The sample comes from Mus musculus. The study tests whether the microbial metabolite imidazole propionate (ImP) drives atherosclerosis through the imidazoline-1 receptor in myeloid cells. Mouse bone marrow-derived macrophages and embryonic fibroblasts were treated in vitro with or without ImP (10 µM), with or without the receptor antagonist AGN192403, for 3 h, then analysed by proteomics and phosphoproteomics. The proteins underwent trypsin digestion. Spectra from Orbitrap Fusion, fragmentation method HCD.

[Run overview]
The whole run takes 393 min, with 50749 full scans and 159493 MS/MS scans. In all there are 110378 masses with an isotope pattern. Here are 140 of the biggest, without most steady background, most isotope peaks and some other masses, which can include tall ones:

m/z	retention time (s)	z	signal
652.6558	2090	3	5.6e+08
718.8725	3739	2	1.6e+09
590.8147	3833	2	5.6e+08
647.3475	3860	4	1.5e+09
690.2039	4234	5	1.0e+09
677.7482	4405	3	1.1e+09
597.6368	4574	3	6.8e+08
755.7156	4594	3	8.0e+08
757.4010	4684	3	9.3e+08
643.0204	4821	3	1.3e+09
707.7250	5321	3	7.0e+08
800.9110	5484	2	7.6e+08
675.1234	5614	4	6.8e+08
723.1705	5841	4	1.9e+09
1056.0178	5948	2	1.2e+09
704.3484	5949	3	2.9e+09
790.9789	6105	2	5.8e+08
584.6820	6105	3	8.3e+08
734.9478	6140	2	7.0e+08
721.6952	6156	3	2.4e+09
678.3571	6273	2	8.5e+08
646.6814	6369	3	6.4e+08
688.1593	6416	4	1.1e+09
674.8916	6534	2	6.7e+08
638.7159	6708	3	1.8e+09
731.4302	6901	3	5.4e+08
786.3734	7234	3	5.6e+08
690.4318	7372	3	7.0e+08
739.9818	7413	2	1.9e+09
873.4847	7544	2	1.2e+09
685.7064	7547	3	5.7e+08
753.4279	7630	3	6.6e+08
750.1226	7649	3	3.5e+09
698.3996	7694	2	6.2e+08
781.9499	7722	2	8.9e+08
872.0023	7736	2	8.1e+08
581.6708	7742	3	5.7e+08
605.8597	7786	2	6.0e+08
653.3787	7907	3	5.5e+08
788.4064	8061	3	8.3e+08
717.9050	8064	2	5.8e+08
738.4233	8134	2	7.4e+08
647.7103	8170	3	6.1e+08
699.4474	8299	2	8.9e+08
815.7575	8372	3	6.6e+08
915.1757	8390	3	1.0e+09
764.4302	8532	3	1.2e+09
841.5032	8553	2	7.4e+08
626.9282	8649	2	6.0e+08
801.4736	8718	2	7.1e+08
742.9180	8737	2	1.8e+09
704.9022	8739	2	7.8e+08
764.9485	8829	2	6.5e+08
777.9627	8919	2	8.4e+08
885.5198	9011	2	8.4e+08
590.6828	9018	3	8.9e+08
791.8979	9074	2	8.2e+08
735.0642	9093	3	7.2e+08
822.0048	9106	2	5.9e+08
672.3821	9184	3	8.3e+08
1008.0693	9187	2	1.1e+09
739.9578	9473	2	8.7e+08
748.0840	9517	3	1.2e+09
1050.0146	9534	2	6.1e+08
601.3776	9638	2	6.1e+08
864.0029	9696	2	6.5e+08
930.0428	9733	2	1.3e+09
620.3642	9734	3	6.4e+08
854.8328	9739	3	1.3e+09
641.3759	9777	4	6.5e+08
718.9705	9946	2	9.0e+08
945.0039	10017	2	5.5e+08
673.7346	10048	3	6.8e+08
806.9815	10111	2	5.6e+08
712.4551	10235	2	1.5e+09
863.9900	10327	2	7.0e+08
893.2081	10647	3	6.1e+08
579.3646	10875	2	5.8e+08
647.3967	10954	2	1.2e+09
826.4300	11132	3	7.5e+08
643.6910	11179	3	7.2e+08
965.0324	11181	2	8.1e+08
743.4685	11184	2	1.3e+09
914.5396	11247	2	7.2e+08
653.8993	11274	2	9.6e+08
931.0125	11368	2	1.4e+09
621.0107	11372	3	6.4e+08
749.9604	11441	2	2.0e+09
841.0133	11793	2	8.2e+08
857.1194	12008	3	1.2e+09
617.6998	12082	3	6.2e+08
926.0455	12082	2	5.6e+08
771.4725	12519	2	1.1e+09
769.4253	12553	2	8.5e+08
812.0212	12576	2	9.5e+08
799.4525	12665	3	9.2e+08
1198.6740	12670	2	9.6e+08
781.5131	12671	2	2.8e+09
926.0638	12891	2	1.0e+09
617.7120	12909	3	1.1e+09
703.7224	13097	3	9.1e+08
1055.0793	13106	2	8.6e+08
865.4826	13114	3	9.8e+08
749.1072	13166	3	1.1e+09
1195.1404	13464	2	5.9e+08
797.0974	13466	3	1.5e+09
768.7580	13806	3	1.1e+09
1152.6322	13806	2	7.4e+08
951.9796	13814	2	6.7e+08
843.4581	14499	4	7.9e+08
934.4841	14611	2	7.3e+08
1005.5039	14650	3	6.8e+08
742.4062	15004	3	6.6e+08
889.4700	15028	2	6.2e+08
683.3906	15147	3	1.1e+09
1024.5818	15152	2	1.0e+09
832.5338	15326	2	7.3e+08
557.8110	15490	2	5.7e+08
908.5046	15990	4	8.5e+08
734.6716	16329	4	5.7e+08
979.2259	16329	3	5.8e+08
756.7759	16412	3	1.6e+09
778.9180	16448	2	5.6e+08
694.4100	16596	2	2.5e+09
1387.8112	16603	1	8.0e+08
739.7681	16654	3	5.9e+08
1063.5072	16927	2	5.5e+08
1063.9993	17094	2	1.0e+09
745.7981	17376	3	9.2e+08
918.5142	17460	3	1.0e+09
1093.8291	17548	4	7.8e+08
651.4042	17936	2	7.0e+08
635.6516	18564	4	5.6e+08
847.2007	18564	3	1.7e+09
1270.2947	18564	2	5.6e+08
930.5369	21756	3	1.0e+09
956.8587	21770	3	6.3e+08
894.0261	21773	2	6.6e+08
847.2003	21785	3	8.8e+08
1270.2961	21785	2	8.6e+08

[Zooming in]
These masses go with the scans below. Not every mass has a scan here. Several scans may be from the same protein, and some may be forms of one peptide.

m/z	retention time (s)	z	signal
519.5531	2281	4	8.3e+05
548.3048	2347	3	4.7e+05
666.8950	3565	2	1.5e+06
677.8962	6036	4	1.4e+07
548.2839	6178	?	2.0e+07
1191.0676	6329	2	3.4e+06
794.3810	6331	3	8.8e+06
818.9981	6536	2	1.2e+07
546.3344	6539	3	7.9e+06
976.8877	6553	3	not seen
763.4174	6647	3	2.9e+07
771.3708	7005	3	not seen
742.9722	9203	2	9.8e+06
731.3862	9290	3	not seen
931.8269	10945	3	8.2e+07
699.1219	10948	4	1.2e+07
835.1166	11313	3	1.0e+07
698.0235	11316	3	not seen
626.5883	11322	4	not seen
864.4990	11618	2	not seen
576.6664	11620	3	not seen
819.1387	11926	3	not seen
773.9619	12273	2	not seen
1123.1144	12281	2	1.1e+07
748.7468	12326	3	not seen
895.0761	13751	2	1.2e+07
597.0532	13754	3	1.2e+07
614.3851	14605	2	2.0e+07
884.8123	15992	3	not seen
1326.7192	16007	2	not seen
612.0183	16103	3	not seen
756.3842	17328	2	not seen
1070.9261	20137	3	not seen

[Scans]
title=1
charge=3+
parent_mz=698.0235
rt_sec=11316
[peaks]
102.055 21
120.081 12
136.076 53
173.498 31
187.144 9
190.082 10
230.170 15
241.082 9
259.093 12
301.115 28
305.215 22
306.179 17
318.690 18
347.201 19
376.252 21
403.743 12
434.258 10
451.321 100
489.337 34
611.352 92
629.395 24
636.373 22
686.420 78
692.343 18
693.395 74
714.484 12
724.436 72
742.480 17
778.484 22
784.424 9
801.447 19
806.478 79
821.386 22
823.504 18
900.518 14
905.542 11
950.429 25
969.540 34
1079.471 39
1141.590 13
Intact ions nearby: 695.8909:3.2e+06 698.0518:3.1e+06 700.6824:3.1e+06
Peptide candidates:
1. (+304.21)-EEEEEELVDPLTTVR [99%]
Annotated peaks: 102.06 (imm(E)) | 305.22 (cleaved tag) | 434.26 (b1) | 686.42 (y6) | 692.34 (b3) | 784.42 (y7-NH3) | 801.45 (y7) | 821.39 (b4) | 900.52 (y8) | 950.43 (b5) | 1079.47 (b6)

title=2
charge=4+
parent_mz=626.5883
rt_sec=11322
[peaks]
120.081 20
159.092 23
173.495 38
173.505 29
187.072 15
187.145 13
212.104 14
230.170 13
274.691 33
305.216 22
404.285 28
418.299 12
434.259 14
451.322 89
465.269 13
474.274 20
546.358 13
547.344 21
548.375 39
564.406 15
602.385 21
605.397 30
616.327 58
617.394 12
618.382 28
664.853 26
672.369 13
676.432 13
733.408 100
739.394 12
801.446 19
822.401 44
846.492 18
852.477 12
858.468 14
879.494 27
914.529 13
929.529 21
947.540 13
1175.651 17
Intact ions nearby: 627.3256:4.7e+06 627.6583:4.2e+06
Peptide candidates:
1. (+304.21)-ELADITLDPPPNC(+57.02)SAGPK(+304.21) [99%]
Annotated peaks: 187.07 (internal AD) | 212.10 (internal PN) | 274.69 (y2++) | 305.22 (cleaved tag) | 434.26 (b1) | 451.32 (y1) | 547.34 (b2) | 548.38 (y2) | 605.40 (y3) | 616.33 (y9++) | 618.38 (b3) | 664.85 (y10++) | 676.43 (y4) | 733.41 (b4) | 846.49 (b5) | 929.53 (b6-H2O) | 947.54 (b6) | 1175.65 (b8)

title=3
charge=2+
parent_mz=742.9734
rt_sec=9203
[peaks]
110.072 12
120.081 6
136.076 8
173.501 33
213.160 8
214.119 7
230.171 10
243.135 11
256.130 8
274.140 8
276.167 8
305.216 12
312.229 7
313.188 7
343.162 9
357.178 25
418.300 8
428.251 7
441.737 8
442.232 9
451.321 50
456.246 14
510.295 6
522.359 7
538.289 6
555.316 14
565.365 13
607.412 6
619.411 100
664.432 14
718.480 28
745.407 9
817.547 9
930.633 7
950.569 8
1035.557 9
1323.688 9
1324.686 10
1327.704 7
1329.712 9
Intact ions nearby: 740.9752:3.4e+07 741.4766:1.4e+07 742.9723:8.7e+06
Peptide candidates:
1. IENVVLVVPAK(+304.21) [99%]
Annotated peaks: 213.16 (internal VL) | 214.12 (internal NV) | 243.14 (b2) | 305.22 (cleaved tag) | 312.23 (internal VVL) | 313.19 (internal NVV) | 343.16 (internal ENV) | 357.18 (b3) | 428.25 (a4) | 442.23 (internal ENVV) | 451.32 (y1) | 456.25 (b4) | 522.36 (y2) | 538.29 (b5-NH3) | 555.32 (b5) | 619.41 (y3) | 718.48 (y4) | 817.55 (y5) | 930.63 (y6)

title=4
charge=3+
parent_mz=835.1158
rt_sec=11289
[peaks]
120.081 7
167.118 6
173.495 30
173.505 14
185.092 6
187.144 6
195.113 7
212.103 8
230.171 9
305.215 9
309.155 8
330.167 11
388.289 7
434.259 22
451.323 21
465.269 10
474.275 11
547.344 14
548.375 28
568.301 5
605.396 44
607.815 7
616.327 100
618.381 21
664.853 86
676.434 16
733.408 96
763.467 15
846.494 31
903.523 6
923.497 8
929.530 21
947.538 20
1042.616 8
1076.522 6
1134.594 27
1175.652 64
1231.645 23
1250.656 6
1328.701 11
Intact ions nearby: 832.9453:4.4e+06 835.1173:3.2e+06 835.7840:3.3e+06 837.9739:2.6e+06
Same neutral mass as scan 2, in a different charge state. Recurring here: that scan's b6, b8, y1, y2, y3, y4, y9++ and y10++.
Peptide candidates:
1. (+304.21)-ELADITLDPPPNC(+57.02)SAGPK(+304.21) [99%]
Annotated peaks: 167.12 (internal PP-CO) | 195.11 (internal PP) | 212.10 (internal PN) | 305.22 (cleaved tag) | 309.16 (internal PPN) | 330.17 (internal DIT) | 434.26 (b1) | 451.32 (y1) | 547.34 (b2) | 548.38 (y2) | 605.40 (y3) | 607.82 (y9-NH3++) | 616.33 (y9++) | 618.38 (b3) | 664.85 (y10++) | 676.43 (y4) | 733.41 (b4) | 763.47 (y5) | 846.49 (b5) | 923.50 (y6) | 929.53 (b6-H2O) | 947.54 (b6) | 1042.62 (b7-H2O) | 1134.59 (y8) | 1175.65 (b8) | 1231.65 (y9) | 1328.70 (y10)

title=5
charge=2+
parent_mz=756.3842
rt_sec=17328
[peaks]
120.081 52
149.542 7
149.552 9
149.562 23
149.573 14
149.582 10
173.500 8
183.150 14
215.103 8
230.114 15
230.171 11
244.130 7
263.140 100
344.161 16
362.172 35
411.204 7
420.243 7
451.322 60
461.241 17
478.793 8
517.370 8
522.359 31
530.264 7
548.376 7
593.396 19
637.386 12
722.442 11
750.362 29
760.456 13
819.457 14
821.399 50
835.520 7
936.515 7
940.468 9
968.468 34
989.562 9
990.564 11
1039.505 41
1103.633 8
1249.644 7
Peptide candidates:
1. (+304.21)-DSGGEAFAPIPF [99%]
Annotated peaks: 120.08 (imm(F)) | 263.14 (y2) | 420.24 (b1) | 750.36 (b5) | 821.40 (b6) | 940.47 (a7) | 968.47 (b7) | 1039.51 (b8) | 1249.64 (b10)

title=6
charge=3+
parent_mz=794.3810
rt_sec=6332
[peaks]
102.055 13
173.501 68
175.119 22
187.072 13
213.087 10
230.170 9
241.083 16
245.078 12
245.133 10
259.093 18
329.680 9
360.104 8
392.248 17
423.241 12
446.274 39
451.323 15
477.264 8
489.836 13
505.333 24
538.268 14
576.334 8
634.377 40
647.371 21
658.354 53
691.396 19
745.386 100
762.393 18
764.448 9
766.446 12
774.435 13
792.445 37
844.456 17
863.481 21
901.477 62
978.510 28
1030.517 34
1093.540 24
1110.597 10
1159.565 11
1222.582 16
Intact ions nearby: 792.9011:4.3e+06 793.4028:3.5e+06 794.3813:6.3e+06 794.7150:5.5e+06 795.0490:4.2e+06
Peptide candidates:
1. (+304.21)-SIEGTADDEEEGVSPDSAIR [99%]
Annotated peaks: 102.06 (imm(E)) | 175.12 (y1) | 187.07 (internal EG) | 213.09 (internal PD) | 241.08 (internal EE-H2O) | 245.08 (internal DE) | 259.09 (internal EE) | 329.68 (y6++) | 360.10 (internal DDE) | 392.25 (b1) | 446.27 (y4) | 505.33 (b2) | 634.38 (b3) | 658.35 (y6) | 691.40 (b4) | 745.39 (y7) | 764.45 (a5) | 774.44 (b5-H2O) | 792.45 (b5) | 844.46 (y8) | 863.48 (b6) | 901.48 (y9) | 978.51 (b7) | 1030.52 (y10) | 1093.54 (b8) | 1159.57 (y11) | 1222.58 (b9)

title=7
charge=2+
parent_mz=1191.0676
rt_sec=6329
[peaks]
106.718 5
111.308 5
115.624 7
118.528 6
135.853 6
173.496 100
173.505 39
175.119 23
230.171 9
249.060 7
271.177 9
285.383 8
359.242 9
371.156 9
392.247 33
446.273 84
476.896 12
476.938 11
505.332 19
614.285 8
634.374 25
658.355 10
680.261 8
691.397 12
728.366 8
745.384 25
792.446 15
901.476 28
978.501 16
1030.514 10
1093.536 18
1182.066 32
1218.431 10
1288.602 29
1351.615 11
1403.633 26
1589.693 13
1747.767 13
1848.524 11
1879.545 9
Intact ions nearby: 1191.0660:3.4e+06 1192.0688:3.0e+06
Same neutral mass as scan 6, at another charge and at about the same time. Recurring here: scan 6's b7, b8, y1, y4, y6, y7, y9 and y10.
Peptide candidates:
1. (+304.21)-SIEGTADDEEEGVSPDSAIR [99%]
Annotated peaks: 175.12 (y1) | 271.18 (y2-NH3) | 359.24 (y3) | 371.16 (internal PDSA) | 392.25 (b1) | 446.27 (y4) | 505.33 (b2) | 634.37 (b3) | 658.36 (y6) | 691.40 (b4) | 728.37 (y7-NH3) | 745.38 (y7) | 792.45 (b5) | 901.48 (y9) | 978.50 (b7) | 1030.51 (y10) | 1093.54 (b8) | 1182.07 (prec-H2O++) | 1288.60 (y12) | 1351.62 (b10) | 1403.63 (y13) | 1589.69 (y15) | 1747.77 (y17)

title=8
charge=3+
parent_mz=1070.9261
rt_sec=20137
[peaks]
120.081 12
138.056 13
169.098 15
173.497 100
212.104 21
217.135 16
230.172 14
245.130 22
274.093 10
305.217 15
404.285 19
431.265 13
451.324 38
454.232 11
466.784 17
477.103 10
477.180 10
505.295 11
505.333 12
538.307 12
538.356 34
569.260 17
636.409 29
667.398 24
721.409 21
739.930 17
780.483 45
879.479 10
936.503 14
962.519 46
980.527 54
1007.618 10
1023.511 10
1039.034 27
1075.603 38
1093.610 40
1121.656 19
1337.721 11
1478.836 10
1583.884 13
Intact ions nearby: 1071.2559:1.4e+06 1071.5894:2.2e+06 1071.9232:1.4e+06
Peptide candidates:
1. (+304.21)-VTTDTGTIPFAPNLEDINNILESK(+304.21) [90%]
Annotated peaks: 120.08 (imm(F)) | 169.10 (internal AP) | 212.10 (internal PN) | 217.14 (internal PF-CO) | 245.13 (internal PF) | 305.22 (cleaved tag) | 404.29 (b1) | 451.32 (y1) | 454.23 (internal PNLE) | 505.33 (b2) | 538.36 (y2) | 569.26 (internal PNLED) | 667.40 (y3) | 721.41 (b4) | 780.48 (y4) | 879.48 (b6) | 936.50 (y23+++) | 962.52 (b7-H2O) | 980.53 (b7) | 1007.62 (y6) | 1075.60 (b8-H2O) | 1093.61 (b8) | 1121.66 (y7)

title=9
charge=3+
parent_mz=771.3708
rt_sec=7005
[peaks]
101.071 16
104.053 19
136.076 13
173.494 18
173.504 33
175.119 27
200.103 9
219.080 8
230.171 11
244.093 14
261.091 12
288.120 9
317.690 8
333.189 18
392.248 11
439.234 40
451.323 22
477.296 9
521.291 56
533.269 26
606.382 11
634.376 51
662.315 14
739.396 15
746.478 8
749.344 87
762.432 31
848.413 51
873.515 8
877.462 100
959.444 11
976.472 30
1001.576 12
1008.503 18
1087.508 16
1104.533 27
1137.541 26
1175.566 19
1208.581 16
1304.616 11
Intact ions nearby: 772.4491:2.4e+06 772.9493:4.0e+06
Peptide candidates:
1. (+304.21)-SELQDMEAQQVSEAESAR [99%]
Annotated peaks: 101.07 (imm(Q)) | 104.05 (imm(M)) | 175.12 (y1) | 200.10 (internal AQ) | 244.09 (internal QD) | 261.09 (internal ME) | 288.12 (internal SEA) | 333.19 (y3) | 392.25 (b1) | 521.29 (b2) | 533.27 (y5) | 606.38 (a3) | 634.38 (b3) | 662.32 (y6) | 749.34 (y7) | 762.43 (b4) | 848.41 (y8) | 877.46 (b5) | 959.44 (y9-NH3) | 976.47 (y9) | 1008.50 (b6) | 1087.51 (y10-NH3) | 1104.53 (y10) | 1137.54 (b7) | 1175.57 (y11) | 1208.58 (b8) | 1304.62 (y12)

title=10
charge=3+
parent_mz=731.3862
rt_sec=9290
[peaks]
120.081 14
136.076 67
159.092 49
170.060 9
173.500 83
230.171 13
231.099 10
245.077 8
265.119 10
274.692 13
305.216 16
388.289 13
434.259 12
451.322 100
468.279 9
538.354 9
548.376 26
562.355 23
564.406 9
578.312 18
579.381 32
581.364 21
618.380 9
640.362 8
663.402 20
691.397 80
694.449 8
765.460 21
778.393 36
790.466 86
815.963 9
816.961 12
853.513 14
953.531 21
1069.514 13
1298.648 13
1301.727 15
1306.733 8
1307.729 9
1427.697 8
Peptide candidates:
1. (+304.21)-ESGLVYTEDEWQK(+304.21) [99%]
Annotated peaks: 136.08 (imm(Y)) | 159.09 (imm(W)) | 231.10 (internal TE) | 245.08 (internal ED) | 265.12 (internal YT) | 305.22 (cleaved tag) | 434.26 (b1) | 451.32 (y1) | 562.36 (y2-NH3) | 578.31 (b3) | 579.38 (y2) | 663.40 (a4) | 691.40 (b4) | 765.46 (y3) | 790.47 (b5) | 953.53 (b6) | 1298.65 (b9) | 1427.70 (b10)

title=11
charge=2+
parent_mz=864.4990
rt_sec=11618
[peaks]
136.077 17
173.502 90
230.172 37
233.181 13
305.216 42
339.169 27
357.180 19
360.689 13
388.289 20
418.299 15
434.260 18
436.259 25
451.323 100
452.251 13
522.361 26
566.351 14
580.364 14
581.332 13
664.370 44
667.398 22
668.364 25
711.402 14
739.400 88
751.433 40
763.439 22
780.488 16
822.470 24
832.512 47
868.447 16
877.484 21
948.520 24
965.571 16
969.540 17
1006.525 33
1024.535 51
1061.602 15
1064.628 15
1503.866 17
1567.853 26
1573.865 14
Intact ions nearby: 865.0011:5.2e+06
Peptide candidates:
1. (+304.21)-MIDVNALTDK(+304.21) [99%]
Annotated peaks: 305.22 (cleaved tag) | 436.26 (b1) | 451.32 (y1) | 566.35 (y2) | 581.33 (y8-H2O++) | 664.37 (b3) | 667.40 (y3) | 763.44 (b4) | 780.49 (y4) | 877.48 (b5) | 948.52 (b6) | 965.57 (y6) | 1061.60 (b7) | 1064.63 (y7)
Likely interfering peptide: (+304.21)-EFSAPSTPTGTLEFAGGDAK(+304.21), 3+, precursor 864.45. Ions: 522.36 (y2) | 668.36 (b3) | 739.40 (b4) | 751.43 (y5) | 822.47 (y6) | 969.54 (y7) | 1024.54 (b7)

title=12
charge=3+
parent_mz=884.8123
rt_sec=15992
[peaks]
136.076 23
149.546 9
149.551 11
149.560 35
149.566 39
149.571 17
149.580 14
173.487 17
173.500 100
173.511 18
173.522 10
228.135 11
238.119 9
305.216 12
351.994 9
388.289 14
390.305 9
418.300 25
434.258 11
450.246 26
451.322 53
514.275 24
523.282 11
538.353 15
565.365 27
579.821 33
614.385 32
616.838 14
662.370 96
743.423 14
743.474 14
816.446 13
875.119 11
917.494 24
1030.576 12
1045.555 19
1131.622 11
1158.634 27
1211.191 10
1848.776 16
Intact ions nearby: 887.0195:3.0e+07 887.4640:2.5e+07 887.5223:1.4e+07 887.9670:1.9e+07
Peptide candidates:
1. (+304.21)-EIDPGTQLYTVTSSLEYK(+304.21) [99%]
Annotated peaks: 136.08 (imm(Y)) | 305.22 (cleaved tag) | 434.26 (b1) | 451.32 (y1) | 614.39 (y2) | 662.37 (b3) | 743.42 (y3) | 816.45 (b5) | 917.49 (b6) | 1030.58 (y6) | 1045.56 (b7) | 1131.62 (y7) | 1158.63 (b8)

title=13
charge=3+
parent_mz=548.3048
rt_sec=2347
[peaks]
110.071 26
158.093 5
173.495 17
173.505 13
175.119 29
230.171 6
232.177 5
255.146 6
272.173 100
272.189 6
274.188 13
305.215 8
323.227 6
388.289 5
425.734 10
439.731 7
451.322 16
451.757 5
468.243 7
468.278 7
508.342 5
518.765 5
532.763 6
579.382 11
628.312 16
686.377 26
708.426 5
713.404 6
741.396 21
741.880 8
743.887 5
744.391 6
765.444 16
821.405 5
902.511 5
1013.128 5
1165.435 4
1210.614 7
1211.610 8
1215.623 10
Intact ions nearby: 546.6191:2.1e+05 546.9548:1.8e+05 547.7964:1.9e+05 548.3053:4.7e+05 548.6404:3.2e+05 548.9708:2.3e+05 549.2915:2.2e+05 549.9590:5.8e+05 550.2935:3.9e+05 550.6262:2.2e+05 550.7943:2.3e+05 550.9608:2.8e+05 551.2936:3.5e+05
Peptide candidates:
1. (+304.21)-YC(+57.02)LHGEAGK(+304.21) [90%]
Annotated peaks: 110.07 (imm(H)) | 305.22 (cleaved tag) | 439.73 (b4++) | 451.32 (y1) | 451.76 (y6++) | 468.24 (b5++) | 468.28 (b1) | 508.34 (y2) | 532.76 (b6++) | 579.38 (y3) | 628.31 (b2) | 708.43 (y4) | 713.40 (a3) | 741.40 (b3) | 765.44 (y5) | 902.51 (y6)

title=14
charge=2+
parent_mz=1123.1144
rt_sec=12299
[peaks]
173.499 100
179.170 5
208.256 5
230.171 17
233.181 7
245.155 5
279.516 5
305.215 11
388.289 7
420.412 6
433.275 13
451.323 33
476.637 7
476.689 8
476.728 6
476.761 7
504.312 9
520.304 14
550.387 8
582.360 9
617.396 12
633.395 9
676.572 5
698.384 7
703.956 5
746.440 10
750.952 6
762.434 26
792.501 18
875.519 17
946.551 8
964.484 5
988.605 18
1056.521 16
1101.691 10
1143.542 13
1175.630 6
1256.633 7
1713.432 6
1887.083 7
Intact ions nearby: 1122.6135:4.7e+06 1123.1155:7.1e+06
Peptide candidates:
1. (+304.21)-SQLELLISPTC(+57.02)SC(+57.02)K(+304.21) as its M+1 isotope [98%]
Annotated peaks: 305.22 (cleaved tag) | 451.32 (y1) | 520.30 (b2) | 633.40 (b3) | 698.38 (y3) | 762.43 (b4) | 875.52 (b5) | 988.61 (b6) | 1056.52 (y6) | 1101.69 (b7) | 1143.54 (y7) | 1256.63 (y8)

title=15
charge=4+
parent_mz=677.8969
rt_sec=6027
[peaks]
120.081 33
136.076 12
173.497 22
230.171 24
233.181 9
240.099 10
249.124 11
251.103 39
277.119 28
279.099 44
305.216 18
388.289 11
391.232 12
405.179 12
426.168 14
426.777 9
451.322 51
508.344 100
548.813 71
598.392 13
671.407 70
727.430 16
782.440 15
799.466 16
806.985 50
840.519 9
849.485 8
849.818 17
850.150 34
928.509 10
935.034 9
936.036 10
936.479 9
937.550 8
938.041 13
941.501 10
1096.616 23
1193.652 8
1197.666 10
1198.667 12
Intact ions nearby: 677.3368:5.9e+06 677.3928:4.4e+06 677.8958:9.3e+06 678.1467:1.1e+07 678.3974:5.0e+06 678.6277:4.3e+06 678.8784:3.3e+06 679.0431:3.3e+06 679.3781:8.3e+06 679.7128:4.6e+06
Peptide candidates:
1. (+304.21)-K(+304.21)DEDPENK(+304.21)IEFK(+304.21) [99%]
Annotated peaks: 120.08 (imm(F)) | 305.22 (cleaved tag) | 426.78 (b2++) | 451.32 (y1) | 548.81 (b4++) | 598.39 (y2) | 727.43 (y3) | 806.99 (y8++) | 840.52 (y4) | 935.03 (b8++) | 1096.62 (b4)

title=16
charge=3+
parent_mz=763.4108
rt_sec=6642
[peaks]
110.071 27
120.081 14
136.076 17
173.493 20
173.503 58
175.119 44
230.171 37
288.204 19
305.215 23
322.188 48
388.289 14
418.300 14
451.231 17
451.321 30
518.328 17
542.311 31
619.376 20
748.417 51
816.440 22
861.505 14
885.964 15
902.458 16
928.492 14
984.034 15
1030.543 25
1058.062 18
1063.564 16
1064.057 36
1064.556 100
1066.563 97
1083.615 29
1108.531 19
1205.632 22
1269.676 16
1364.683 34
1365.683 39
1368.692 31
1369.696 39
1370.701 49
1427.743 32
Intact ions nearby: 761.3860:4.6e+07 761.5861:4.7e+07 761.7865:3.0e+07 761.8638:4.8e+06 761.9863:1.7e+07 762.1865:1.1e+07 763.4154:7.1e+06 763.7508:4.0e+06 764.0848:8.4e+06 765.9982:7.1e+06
Peptide candidates:
1. (+304.21)-GGVTEISAADK(+304.21)AEEFR [90%]
Annotated peaks: 120.08 (imm(F)) | 175.12 (y1) | 305.22 (cleaved tag) | 322.19 (y2) | 451.23 (y3) | 518.33 (b3) | 542.31 (y6++) | 619.38 (b4) | 748.42 (b5) | 861.51 (b6) | 885.96 (y13++) | 984.03 (b14++) | 1083.62 (y6) | 1205.63 (b10) | 1269.68 (y8) | 1427.74 (y10)

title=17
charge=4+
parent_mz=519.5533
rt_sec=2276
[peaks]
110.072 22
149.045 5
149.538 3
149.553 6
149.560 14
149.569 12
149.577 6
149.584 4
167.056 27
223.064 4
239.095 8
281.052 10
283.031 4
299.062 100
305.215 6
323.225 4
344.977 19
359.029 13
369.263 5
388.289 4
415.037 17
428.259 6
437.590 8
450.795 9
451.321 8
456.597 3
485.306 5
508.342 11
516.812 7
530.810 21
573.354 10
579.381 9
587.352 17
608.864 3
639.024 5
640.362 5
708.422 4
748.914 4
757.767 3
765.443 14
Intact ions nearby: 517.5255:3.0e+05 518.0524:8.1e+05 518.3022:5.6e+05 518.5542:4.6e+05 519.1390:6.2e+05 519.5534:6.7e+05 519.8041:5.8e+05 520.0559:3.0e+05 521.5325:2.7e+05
Relative to scan 13, this peptide measures about 432.29 Da heavier. Shared peaks include scan 13's y1, y2, y3, y4 and y5. Shifted by that mass, divided by the ion's charge: that scan's b6++ to 748.91 (b7++ here).
Peptide candidates:
1. (+304.21)-K(+304.21)YC(+57.02)LHGEAGK(+304.21) [99%]
Annotated peaks: 110.07 (imm(H)) | 305.22 (cleaved tag) | 369.26 (b1++) | 437.59 (b5+++) | 450.80 (b2++) | 451.32 (y1) | 456.60 (b6+++) | 508.34 (y2) | 530.81 (b3++) | 579.38 (y3) | 587.35 (b4++) | 708.42 (y4) | 748.91 (b7++) | 765.44 (y5)

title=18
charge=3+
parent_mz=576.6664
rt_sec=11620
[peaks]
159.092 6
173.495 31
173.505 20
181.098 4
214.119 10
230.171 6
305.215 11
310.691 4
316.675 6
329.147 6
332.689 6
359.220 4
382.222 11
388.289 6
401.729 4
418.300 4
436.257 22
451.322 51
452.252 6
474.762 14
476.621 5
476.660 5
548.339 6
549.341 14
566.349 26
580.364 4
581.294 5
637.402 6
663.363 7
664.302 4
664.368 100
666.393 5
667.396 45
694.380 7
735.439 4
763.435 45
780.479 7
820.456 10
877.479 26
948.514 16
The same neutral mass as scan 11, at another charge and at about the same time. The peaks in common include that scan's b3, b4, b5, b6, y1, y2, y3 and y4.
Peptide candidates:
1. (+304.21)-MIDVNALTDK(+304.21) [99%]
Annotated peaks: 214.12 (internal VN) | 305.22 (cleaved tag) | 329.15 (internal DVN) | 436.26 (b1) | 451.32 (y1) | 548.34 (y2-H2O) | 549.34 (b2) | 566.35 (y2) | 664.37 (b3) | 667.40 (y3) | 735.44 (a4) | 763.44 (b4) | 780.48 (y4) | 877.48 (b5) | 948.51 (b6)

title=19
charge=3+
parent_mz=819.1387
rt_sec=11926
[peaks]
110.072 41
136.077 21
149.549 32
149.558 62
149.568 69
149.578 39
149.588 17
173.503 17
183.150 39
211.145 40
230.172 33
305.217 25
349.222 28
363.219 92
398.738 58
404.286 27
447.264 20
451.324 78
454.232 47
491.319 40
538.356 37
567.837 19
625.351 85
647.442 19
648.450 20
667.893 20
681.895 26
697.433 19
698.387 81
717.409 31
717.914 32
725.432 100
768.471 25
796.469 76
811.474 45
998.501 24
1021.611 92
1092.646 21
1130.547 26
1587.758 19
Peptide candidates:
1. (+304.21)-VSPHAPLQDLAPIIC(+57.02)SK(+304.21) as its M+1 isotope [99%]
Annotated peaks: 110.07 (imm(H)) | 183.15 (internal PL-CO) | 211.15 (internal PL) | 305.22 (cleaved tag) | 363.22 (b4++) | 398.74 (b5++) | 404.29 (b1) | 447.26 (b6++) | 451.32 (y1) | 454.23 (internal PLQD) | 491.32 (b2) | 538.36 (y2) | 567.84 (b8++) | 625.35 (b9++) | 681.90 (b10++) | 697.43 (a4) | 698.39 (y3) | 717.41 (b11++) | 717.91 (b11++ M+1) | 725.43 (b4) | 768.47 (a5) | 796.47 (b5) | 811.47 (y4) | 1021.61 (y6) | 1092.65 (y7)

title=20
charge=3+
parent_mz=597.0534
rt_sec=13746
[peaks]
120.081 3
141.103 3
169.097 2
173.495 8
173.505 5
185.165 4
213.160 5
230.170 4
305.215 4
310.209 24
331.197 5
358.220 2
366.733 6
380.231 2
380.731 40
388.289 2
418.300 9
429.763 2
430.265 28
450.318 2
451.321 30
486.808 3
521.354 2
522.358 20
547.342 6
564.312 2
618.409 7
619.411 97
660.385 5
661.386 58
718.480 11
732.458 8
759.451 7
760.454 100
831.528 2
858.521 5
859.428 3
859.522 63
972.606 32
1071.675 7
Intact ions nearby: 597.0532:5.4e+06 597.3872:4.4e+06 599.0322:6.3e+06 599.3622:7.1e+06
Relative to scan 3, the neutral mass is about 304.21 Da heavier. Shared peaks include scan 3's y1, y2, y3 and y4. Shifted by that mass: that scan's b2 to 547.34, b3 to 661.39, b4 to 760.45, b5 to 859.52.
Peptide candidates:
1. (+304.21)-IENVVLVVPAK(+304.21) [99%]
Annotated peaks: 141.10 (internal PA-CO) | 169.10 (internal PA) | 185.17 (internal VL-CO) | 213.16 (internal VL) | 305.22 (cleaved tag) | 310.21 (y3++) | 418.30 (b1) | 451.32 (y1) | 522.36 (y2) | 547.34 (b2) | 619.41 (y3) | 661.39 (b3) | 718.48 (y4) | 732.46 (a4) | 760.45 (b4) | 831.53 (a5) | 859.52 (b5) | 972.61 (b6) | 1071.68 (b7)

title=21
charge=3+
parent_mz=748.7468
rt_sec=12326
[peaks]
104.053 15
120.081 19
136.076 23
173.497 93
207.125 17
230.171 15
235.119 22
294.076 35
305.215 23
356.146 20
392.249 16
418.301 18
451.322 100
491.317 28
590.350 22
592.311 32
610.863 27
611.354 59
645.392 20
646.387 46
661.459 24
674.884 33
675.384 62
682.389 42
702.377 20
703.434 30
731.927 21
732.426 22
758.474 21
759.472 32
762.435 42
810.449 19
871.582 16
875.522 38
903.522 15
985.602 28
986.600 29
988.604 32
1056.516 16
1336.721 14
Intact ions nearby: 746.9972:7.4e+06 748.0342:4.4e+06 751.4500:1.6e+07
Peptide candidates:
1. (+304.21)-SQLELLISPTC(+57.02)SC(+57.02)K(+304.21) [99%]
Annotated peaks: 305.22 (cleaved tag) | 392.25 (b1) | 451.32 (y1) | 611.35 (y2) | 762.44 (b4) | 875.52 (b5) | 988.60 (b6) | 1056.52 (y6)

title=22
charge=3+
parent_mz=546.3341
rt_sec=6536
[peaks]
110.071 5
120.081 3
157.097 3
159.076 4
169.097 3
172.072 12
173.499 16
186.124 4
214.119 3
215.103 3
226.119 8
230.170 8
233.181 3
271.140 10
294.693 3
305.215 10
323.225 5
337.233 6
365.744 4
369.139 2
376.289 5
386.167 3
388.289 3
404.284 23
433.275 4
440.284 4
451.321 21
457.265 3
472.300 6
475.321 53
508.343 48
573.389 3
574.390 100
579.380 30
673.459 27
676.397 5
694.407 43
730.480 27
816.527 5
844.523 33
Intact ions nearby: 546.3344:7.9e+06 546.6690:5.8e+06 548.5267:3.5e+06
Peptide candidates:
1. (+304.21)-VAVVGNVDAGK(+304.21) [99%]
Annotated peaks: 157.10 (internal VG) | 172.07 (internal GN) | 186.12 (internal NV-CO) | 214.12 (internal NV) | 215.10 (internal VD) | 271.14 (internal VGN) | 305.22 (cleaved tag) | 376.29 (a1) | 386.17 (internal GNVD) | 404.28 (b1) | 451.32 (y1) | 475.32 (b2) | 508.34 (y2) | 574.39 (b3) | 579.38 (y3) | 673.46 (b4) | 676.40 (y4-H2O) | 694.41 (y4) | 730.48 (b5) | 816.53 (a6) | 844.52 (b6)

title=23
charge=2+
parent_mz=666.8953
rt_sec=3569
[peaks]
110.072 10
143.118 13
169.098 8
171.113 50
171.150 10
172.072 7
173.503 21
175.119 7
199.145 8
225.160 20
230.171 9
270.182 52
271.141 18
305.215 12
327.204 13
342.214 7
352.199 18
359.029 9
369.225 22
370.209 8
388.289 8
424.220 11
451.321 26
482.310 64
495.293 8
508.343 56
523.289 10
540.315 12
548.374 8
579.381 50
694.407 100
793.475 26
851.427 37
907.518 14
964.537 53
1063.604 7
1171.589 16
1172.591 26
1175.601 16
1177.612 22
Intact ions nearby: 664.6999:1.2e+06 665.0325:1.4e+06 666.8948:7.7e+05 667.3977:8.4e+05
Compared with scan 22, this peptide measures about 304.20 Da lighter. The peaks in common include scan 22's y1, y2, y3 and y4. Moved by the same mass: scan 22's b2 to 171.11, b3 to 270.18, b6 to 540.32.
Peptide candidates:
1. VAVVGNVDAGK(+304.21) [99%]
Annotated peaks: 143.12 (a2) | 171.11 (b2) | 171.15 (internal VV-CO) | 172.07 (internal GN) | 199.15 (internal VV) | 270.18 (b3) | 271.14 (internal VGN) | 305.22 (cleaved tag) | 327.20 (internal AVVG) | 370.21 (internal VVGN) | 451.32 (y1) | 508.34 (y2) | 523.29 (b6-NH3) | 540.32 (b6) | 579.38 (y3) | 694.41 (y4) | 793.48 (y5) | 907.52 (y6) | 964.54 (y7) | 1063.60 (y8)

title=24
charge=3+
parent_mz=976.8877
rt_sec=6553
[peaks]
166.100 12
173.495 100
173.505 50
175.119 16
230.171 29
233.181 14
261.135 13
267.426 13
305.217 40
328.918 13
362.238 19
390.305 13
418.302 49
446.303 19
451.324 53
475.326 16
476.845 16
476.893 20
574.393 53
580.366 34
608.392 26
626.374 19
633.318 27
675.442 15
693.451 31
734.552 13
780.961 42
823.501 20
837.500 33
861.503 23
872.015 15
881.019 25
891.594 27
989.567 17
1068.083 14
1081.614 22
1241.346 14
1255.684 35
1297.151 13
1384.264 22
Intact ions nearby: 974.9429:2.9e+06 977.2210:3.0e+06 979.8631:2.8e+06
Peptide candidates:
1. (+304.21)-GPK(+304.21)PGGLGSGSGISSGTETLEK(+304.21) [99%]
Annotated peaks: 305.22 (cleaved tag) | 362.24 (b1) | 446.30 (b3++) | 451.32 (y1) | 580.37 (y2) | 608.39 (b7++) | 675.44 (y3-H2O) | 693.45 (y3) | 780.96 (b12++) | 837.50 (b13++) | 872.02 (b14-H2O++) | 881.02 (b14++) | 891.59 (b3) | 1068.08 (b18++) | 1081.61 (y7) | 1255.68 (y9)

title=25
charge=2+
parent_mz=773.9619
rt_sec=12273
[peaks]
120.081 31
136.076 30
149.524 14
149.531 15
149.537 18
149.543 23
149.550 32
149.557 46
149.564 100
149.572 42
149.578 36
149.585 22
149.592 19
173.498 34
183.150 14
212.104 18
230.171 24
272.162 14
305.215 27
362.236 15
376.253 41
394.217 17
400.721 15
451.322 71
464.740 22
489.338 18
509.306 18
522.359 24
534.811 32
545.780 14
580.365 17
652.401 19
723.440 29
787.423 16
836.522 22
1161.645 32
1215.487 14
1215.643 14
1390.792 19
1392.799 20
Peptide candidates:
1. (+304.21)-ALYALMEK(+304.21) [99%]
Annotated peaks: 136.08 (imm(Y)) | 305.22 (cleaved tag) | 376.25 (b1) | 451.32 (y1) | 489.34 (b2) | 580.37 (y2) | 652.40 (b3) | 723.44 (b4) | 836.52 (b5)

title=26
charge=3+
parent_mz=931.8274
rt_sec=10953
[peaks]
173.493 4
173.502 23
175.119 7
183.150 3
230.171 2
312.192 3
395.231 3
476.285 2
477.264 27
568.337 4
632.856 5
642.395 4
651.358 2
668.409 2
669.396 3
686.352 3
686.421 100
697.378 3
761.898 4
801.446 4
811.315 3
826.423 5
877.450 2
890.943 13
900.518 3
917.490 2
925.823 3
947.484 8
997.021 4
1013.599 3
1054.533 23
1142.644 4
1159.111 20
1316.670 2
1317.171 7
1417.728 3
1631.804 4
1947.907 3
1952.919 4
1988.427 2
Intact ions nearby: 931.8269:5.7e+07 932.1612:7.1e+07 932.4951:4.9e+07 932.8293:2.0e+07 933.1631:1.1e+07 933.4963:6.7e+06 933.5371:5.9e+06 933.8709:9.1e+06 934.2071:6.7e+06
Against scan 1, this peptide measures about 701.41 Da heavier. Recurring here: scan 1's y6, y7 and y8.
Peptide candidates:
1. (+304.21)-GDPK(+304.21)EEEEEELVDPLTTVR [99%]
Annotated peaks: 175.12 (y1) | 312.19 (internal PLT) | 476.29 (y4) | 477.26 (b2) | 568.34 (b5++) | 632.86 (b6++) | 668.41 (y6-H2O) | 669.40 (y6-NH3) | 686.42 (y6) | 697.38 (b7++) | 761.90 (b8++) | 801.45 (y7) | 826.42 (b9++) | 890.94 (b10++) | 900.52 (y8) | 917.49 (internal PK(+304.21)EEE) | 925.82 (prec-H2O+++) | 947.48 (b11++) | 997.02 (b12++) | 1013.60 (y9) | 1054.53 (b13++) | 1142.64 (y10) | 1159.11 (y17++)

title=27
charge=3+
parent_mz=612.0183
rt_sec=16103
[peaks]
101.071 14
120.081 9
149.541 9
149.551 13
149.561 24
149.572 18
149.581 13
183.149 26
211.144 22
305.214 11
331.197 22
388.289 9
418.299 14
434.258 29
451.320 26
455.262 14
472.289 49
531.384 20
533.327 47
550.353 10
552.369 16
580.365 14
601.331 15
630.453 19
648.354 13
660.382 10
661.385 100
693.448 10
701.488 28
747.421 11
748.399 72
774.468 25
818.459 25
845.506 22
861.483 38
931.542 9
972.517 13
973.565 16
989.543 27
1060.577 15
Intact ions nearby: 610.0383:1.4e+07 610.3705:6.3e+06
Peptide candidates:
1. (+304.21)-EVQLAQIFEPLSR [99%]
Annotated peaks: 101.07 (imm(Q)) | 120.08 (imm(F)) | 183.15 (internal PL-CO) | 211.14 (internal PL) | 305.21 (cleaved tag) | 434.26 (b1) | 455.26 (y4-NH3) | 472.29 (y4) | 533.33 (b2) | 601.33 (y5) | 661.39 (b3) | 748.40 (y6) | 774.47 (b4) | 845.51 (b5) | 861.48 (y7) | 972.52 (y8-NH3) | 973.57 (b6) | 989.54 (y8) | 1060.58 (y9)
Likely interfering peptide: (+304.21)-DLDVALPIIEK(+304.21), 3+, precursor 612.04. Ions: 451.32 (y1) | 580.37 (y2) | 648.35 (b3) | 693.45 (y3) | 747.42 (b4) | 818.46 (b5) | 931.54 (b6)

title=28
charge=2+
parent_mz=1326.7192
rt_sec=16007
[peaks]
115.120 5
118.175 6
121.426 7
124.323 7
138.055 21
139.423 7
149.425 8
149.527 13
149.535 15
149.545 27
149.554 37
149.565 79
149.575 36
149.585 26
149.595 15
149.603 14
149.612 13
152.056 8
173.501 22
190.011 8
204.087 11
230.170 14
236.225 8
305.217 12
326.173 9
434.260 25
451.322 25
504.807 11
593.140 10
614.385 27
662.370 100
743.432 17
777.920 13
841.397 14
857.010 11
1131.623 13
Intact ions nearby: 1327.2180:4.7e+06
Same neutral mass as scan 12, at another charge and at about the same time. Shared peaks include that scan's b1, b3, y1, y2, y3 and y7.
Peptide candidates:
1. (+304.21)-EIDPGTQLYTVTSSLEYK(+304.21) [90%]
Annotated peaks: 305.22 (cleaved tag) | 326.17 (internal IDP) | 434.26 (b1) | 451.32 (y1) | 614.39 (y2) | 662.37 (b3) | 743.43 (y3) | 1131.62 (y7)

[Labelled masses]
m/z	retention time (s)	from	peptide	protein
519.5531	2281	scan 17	(+304.21)-K(+304.21)YC(+57.02)LHGEAGK(+304.21)	Pds5a
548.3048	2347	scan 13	(+304.21)-YC(+57.02)LHGEAGK(+304.21)	Pds5a
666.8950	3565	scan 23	VAVVGNVDAGK(+304.21)	Gtpbp1
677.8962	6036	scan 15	(+304.21)-K(+304.21)DEDPENK(+304.21)IEFK(+304.21)	Ik
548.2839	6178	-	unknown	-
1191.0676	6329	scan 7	(+304.21)-SIEGTADDEEEGVSPDSAIR	Pds5a
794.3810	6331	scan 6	(+304.21)-SIEGTADDEEEGVSPDSAIR	Pds5a
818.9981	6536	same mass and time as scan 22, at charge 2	(+304.21)-VAVVGNVDAGK(+304.21)	Gtpbp1
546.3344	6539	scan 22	(+304.21)-VAVVGNVDAGK(+304.21)	Gtpbp1
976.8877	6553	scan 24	(+304.21)-GPK(+304.21)PGGLGSGSGISSGTETLEK(+304.21)	Otud7b
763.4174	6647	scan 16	(+304.21)-GGVTEISAADK(+304.21)AEEFR	Xpnpep1
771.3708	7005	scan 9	(+304.21)-SELQDMEAQQVSEAESAR	Golga5
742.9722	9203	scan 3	IENVVLVVPAK(+304.21)	Xpnpep1
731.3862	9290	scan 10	(+304.21)-ESGLVYTEDEWQK(+304.21)	Otud7b
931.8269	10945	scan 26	(+304.21)-GDPK(+304.21)EEEEEELVDPLTTVR	Uqcrh
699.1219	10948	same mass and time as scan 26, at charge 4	(+304.21)-GDPK(+304.21)EEEEEELVDPLTTVR	Uqcrh
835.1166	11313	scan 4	(+304.21)-ELADITLDPPPNC(+57.02)SAGPK(+304.21)	Ube2e1
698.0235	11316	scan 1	(+304.21)-EEEEEELVDPLTTVR	Uqcrh
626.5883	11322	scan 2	(+304.21)-ELADITLDPPPNC(+57.02)SAGPK(+304.21)	Ube2e1
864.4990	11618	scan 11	(+304.21)-MIDVNALTDK(+304.21)	Xpnpep1
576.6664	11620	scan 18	(+304.21)-MIDVNALTDK(+304.21)	Xpnpep1
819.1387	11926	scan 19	(+304.21)-VSPHAPLQDLAPIIC(+57.02)SK(+304.21) as its M+1 isotope	Cobll1
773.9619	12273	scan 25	(+304.21)-ALYALMEK(+304.21)	Otud7b
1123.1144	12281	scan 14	(+304.21)-SQLELLISPTC(+57.02)SC(+57.02)K(+304.21) as its M+1 isotope	Pds5a
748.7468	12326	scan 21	(+304.21)-SQLELLISPTC(+57.02)SC(+57.02)K(+304.21)	Pds5a
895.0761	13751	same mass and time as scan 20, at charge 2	(+304.21)-IENVVLVVPAK(+304.21)	Xpnpep1
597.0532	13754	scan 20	(+304.21)-IENVVLVVPAK(+304.21)	Xpnpep1
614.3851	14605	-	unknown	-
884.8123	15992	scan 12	(+304.21)-EIDPGTQLYTVTSSLEYK(+304.21)	Alcam
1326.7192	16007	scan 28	(+304.21)-EIDPGTQLYTVTSSLEYK(+304.21)	Alcam
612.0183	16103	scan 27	(+304.21)-EVQLAQIFEPLSR	Pds5a
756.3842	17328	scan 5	(+304.21)-DSGGEAFAPIPF	Otud7b (or a close relative)
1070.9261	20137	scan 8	(+304.21)-VTTDTGTIPFAPNLEDINNILESK(+304.21)	Cobll1

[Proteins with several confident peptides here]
- Scans 1 and 26: 2 peptides of Cytochrome b-c1 complex subunit 6, mitochondrial (Uqcrh, P99028). These scans cover residues 14-32 of its 89 residues.
- Scans 3, 11, 16, 18 and 20: 3 peptides of Xaa-Pro aminopeptidase 1 (Xpnpep1, Q6P1B1). These scans cover residues 355-370, 536-546 and 571-580 of its 623 residues.
- Scans 5, 10, 24 and 25: 4 peptides of OTU domain-containing protein 7B (Otud7b, B2RUR8). These scans cover residues 216-223, 244-256, 320-331 and 529-550 of its 840 residues. 1 of the peptides could also come from a close relative.
- Scans 6, 7, 13, 14, 17, 21 and 27: 5 peptides of Sister chromatid cohesion protein PDS5 homolog A (Pds5a, Q6A026). These scans cover residues 427-436, 570-583, 637-656 and 750-762 of its 1332 residues.
- Scans 8 and 19: 2 peptides of Cordon-bleu protein-like 1 (Cobll1, Q3UMF0). These scans cover residues 207-223 and 911-934 of its 1273 residues.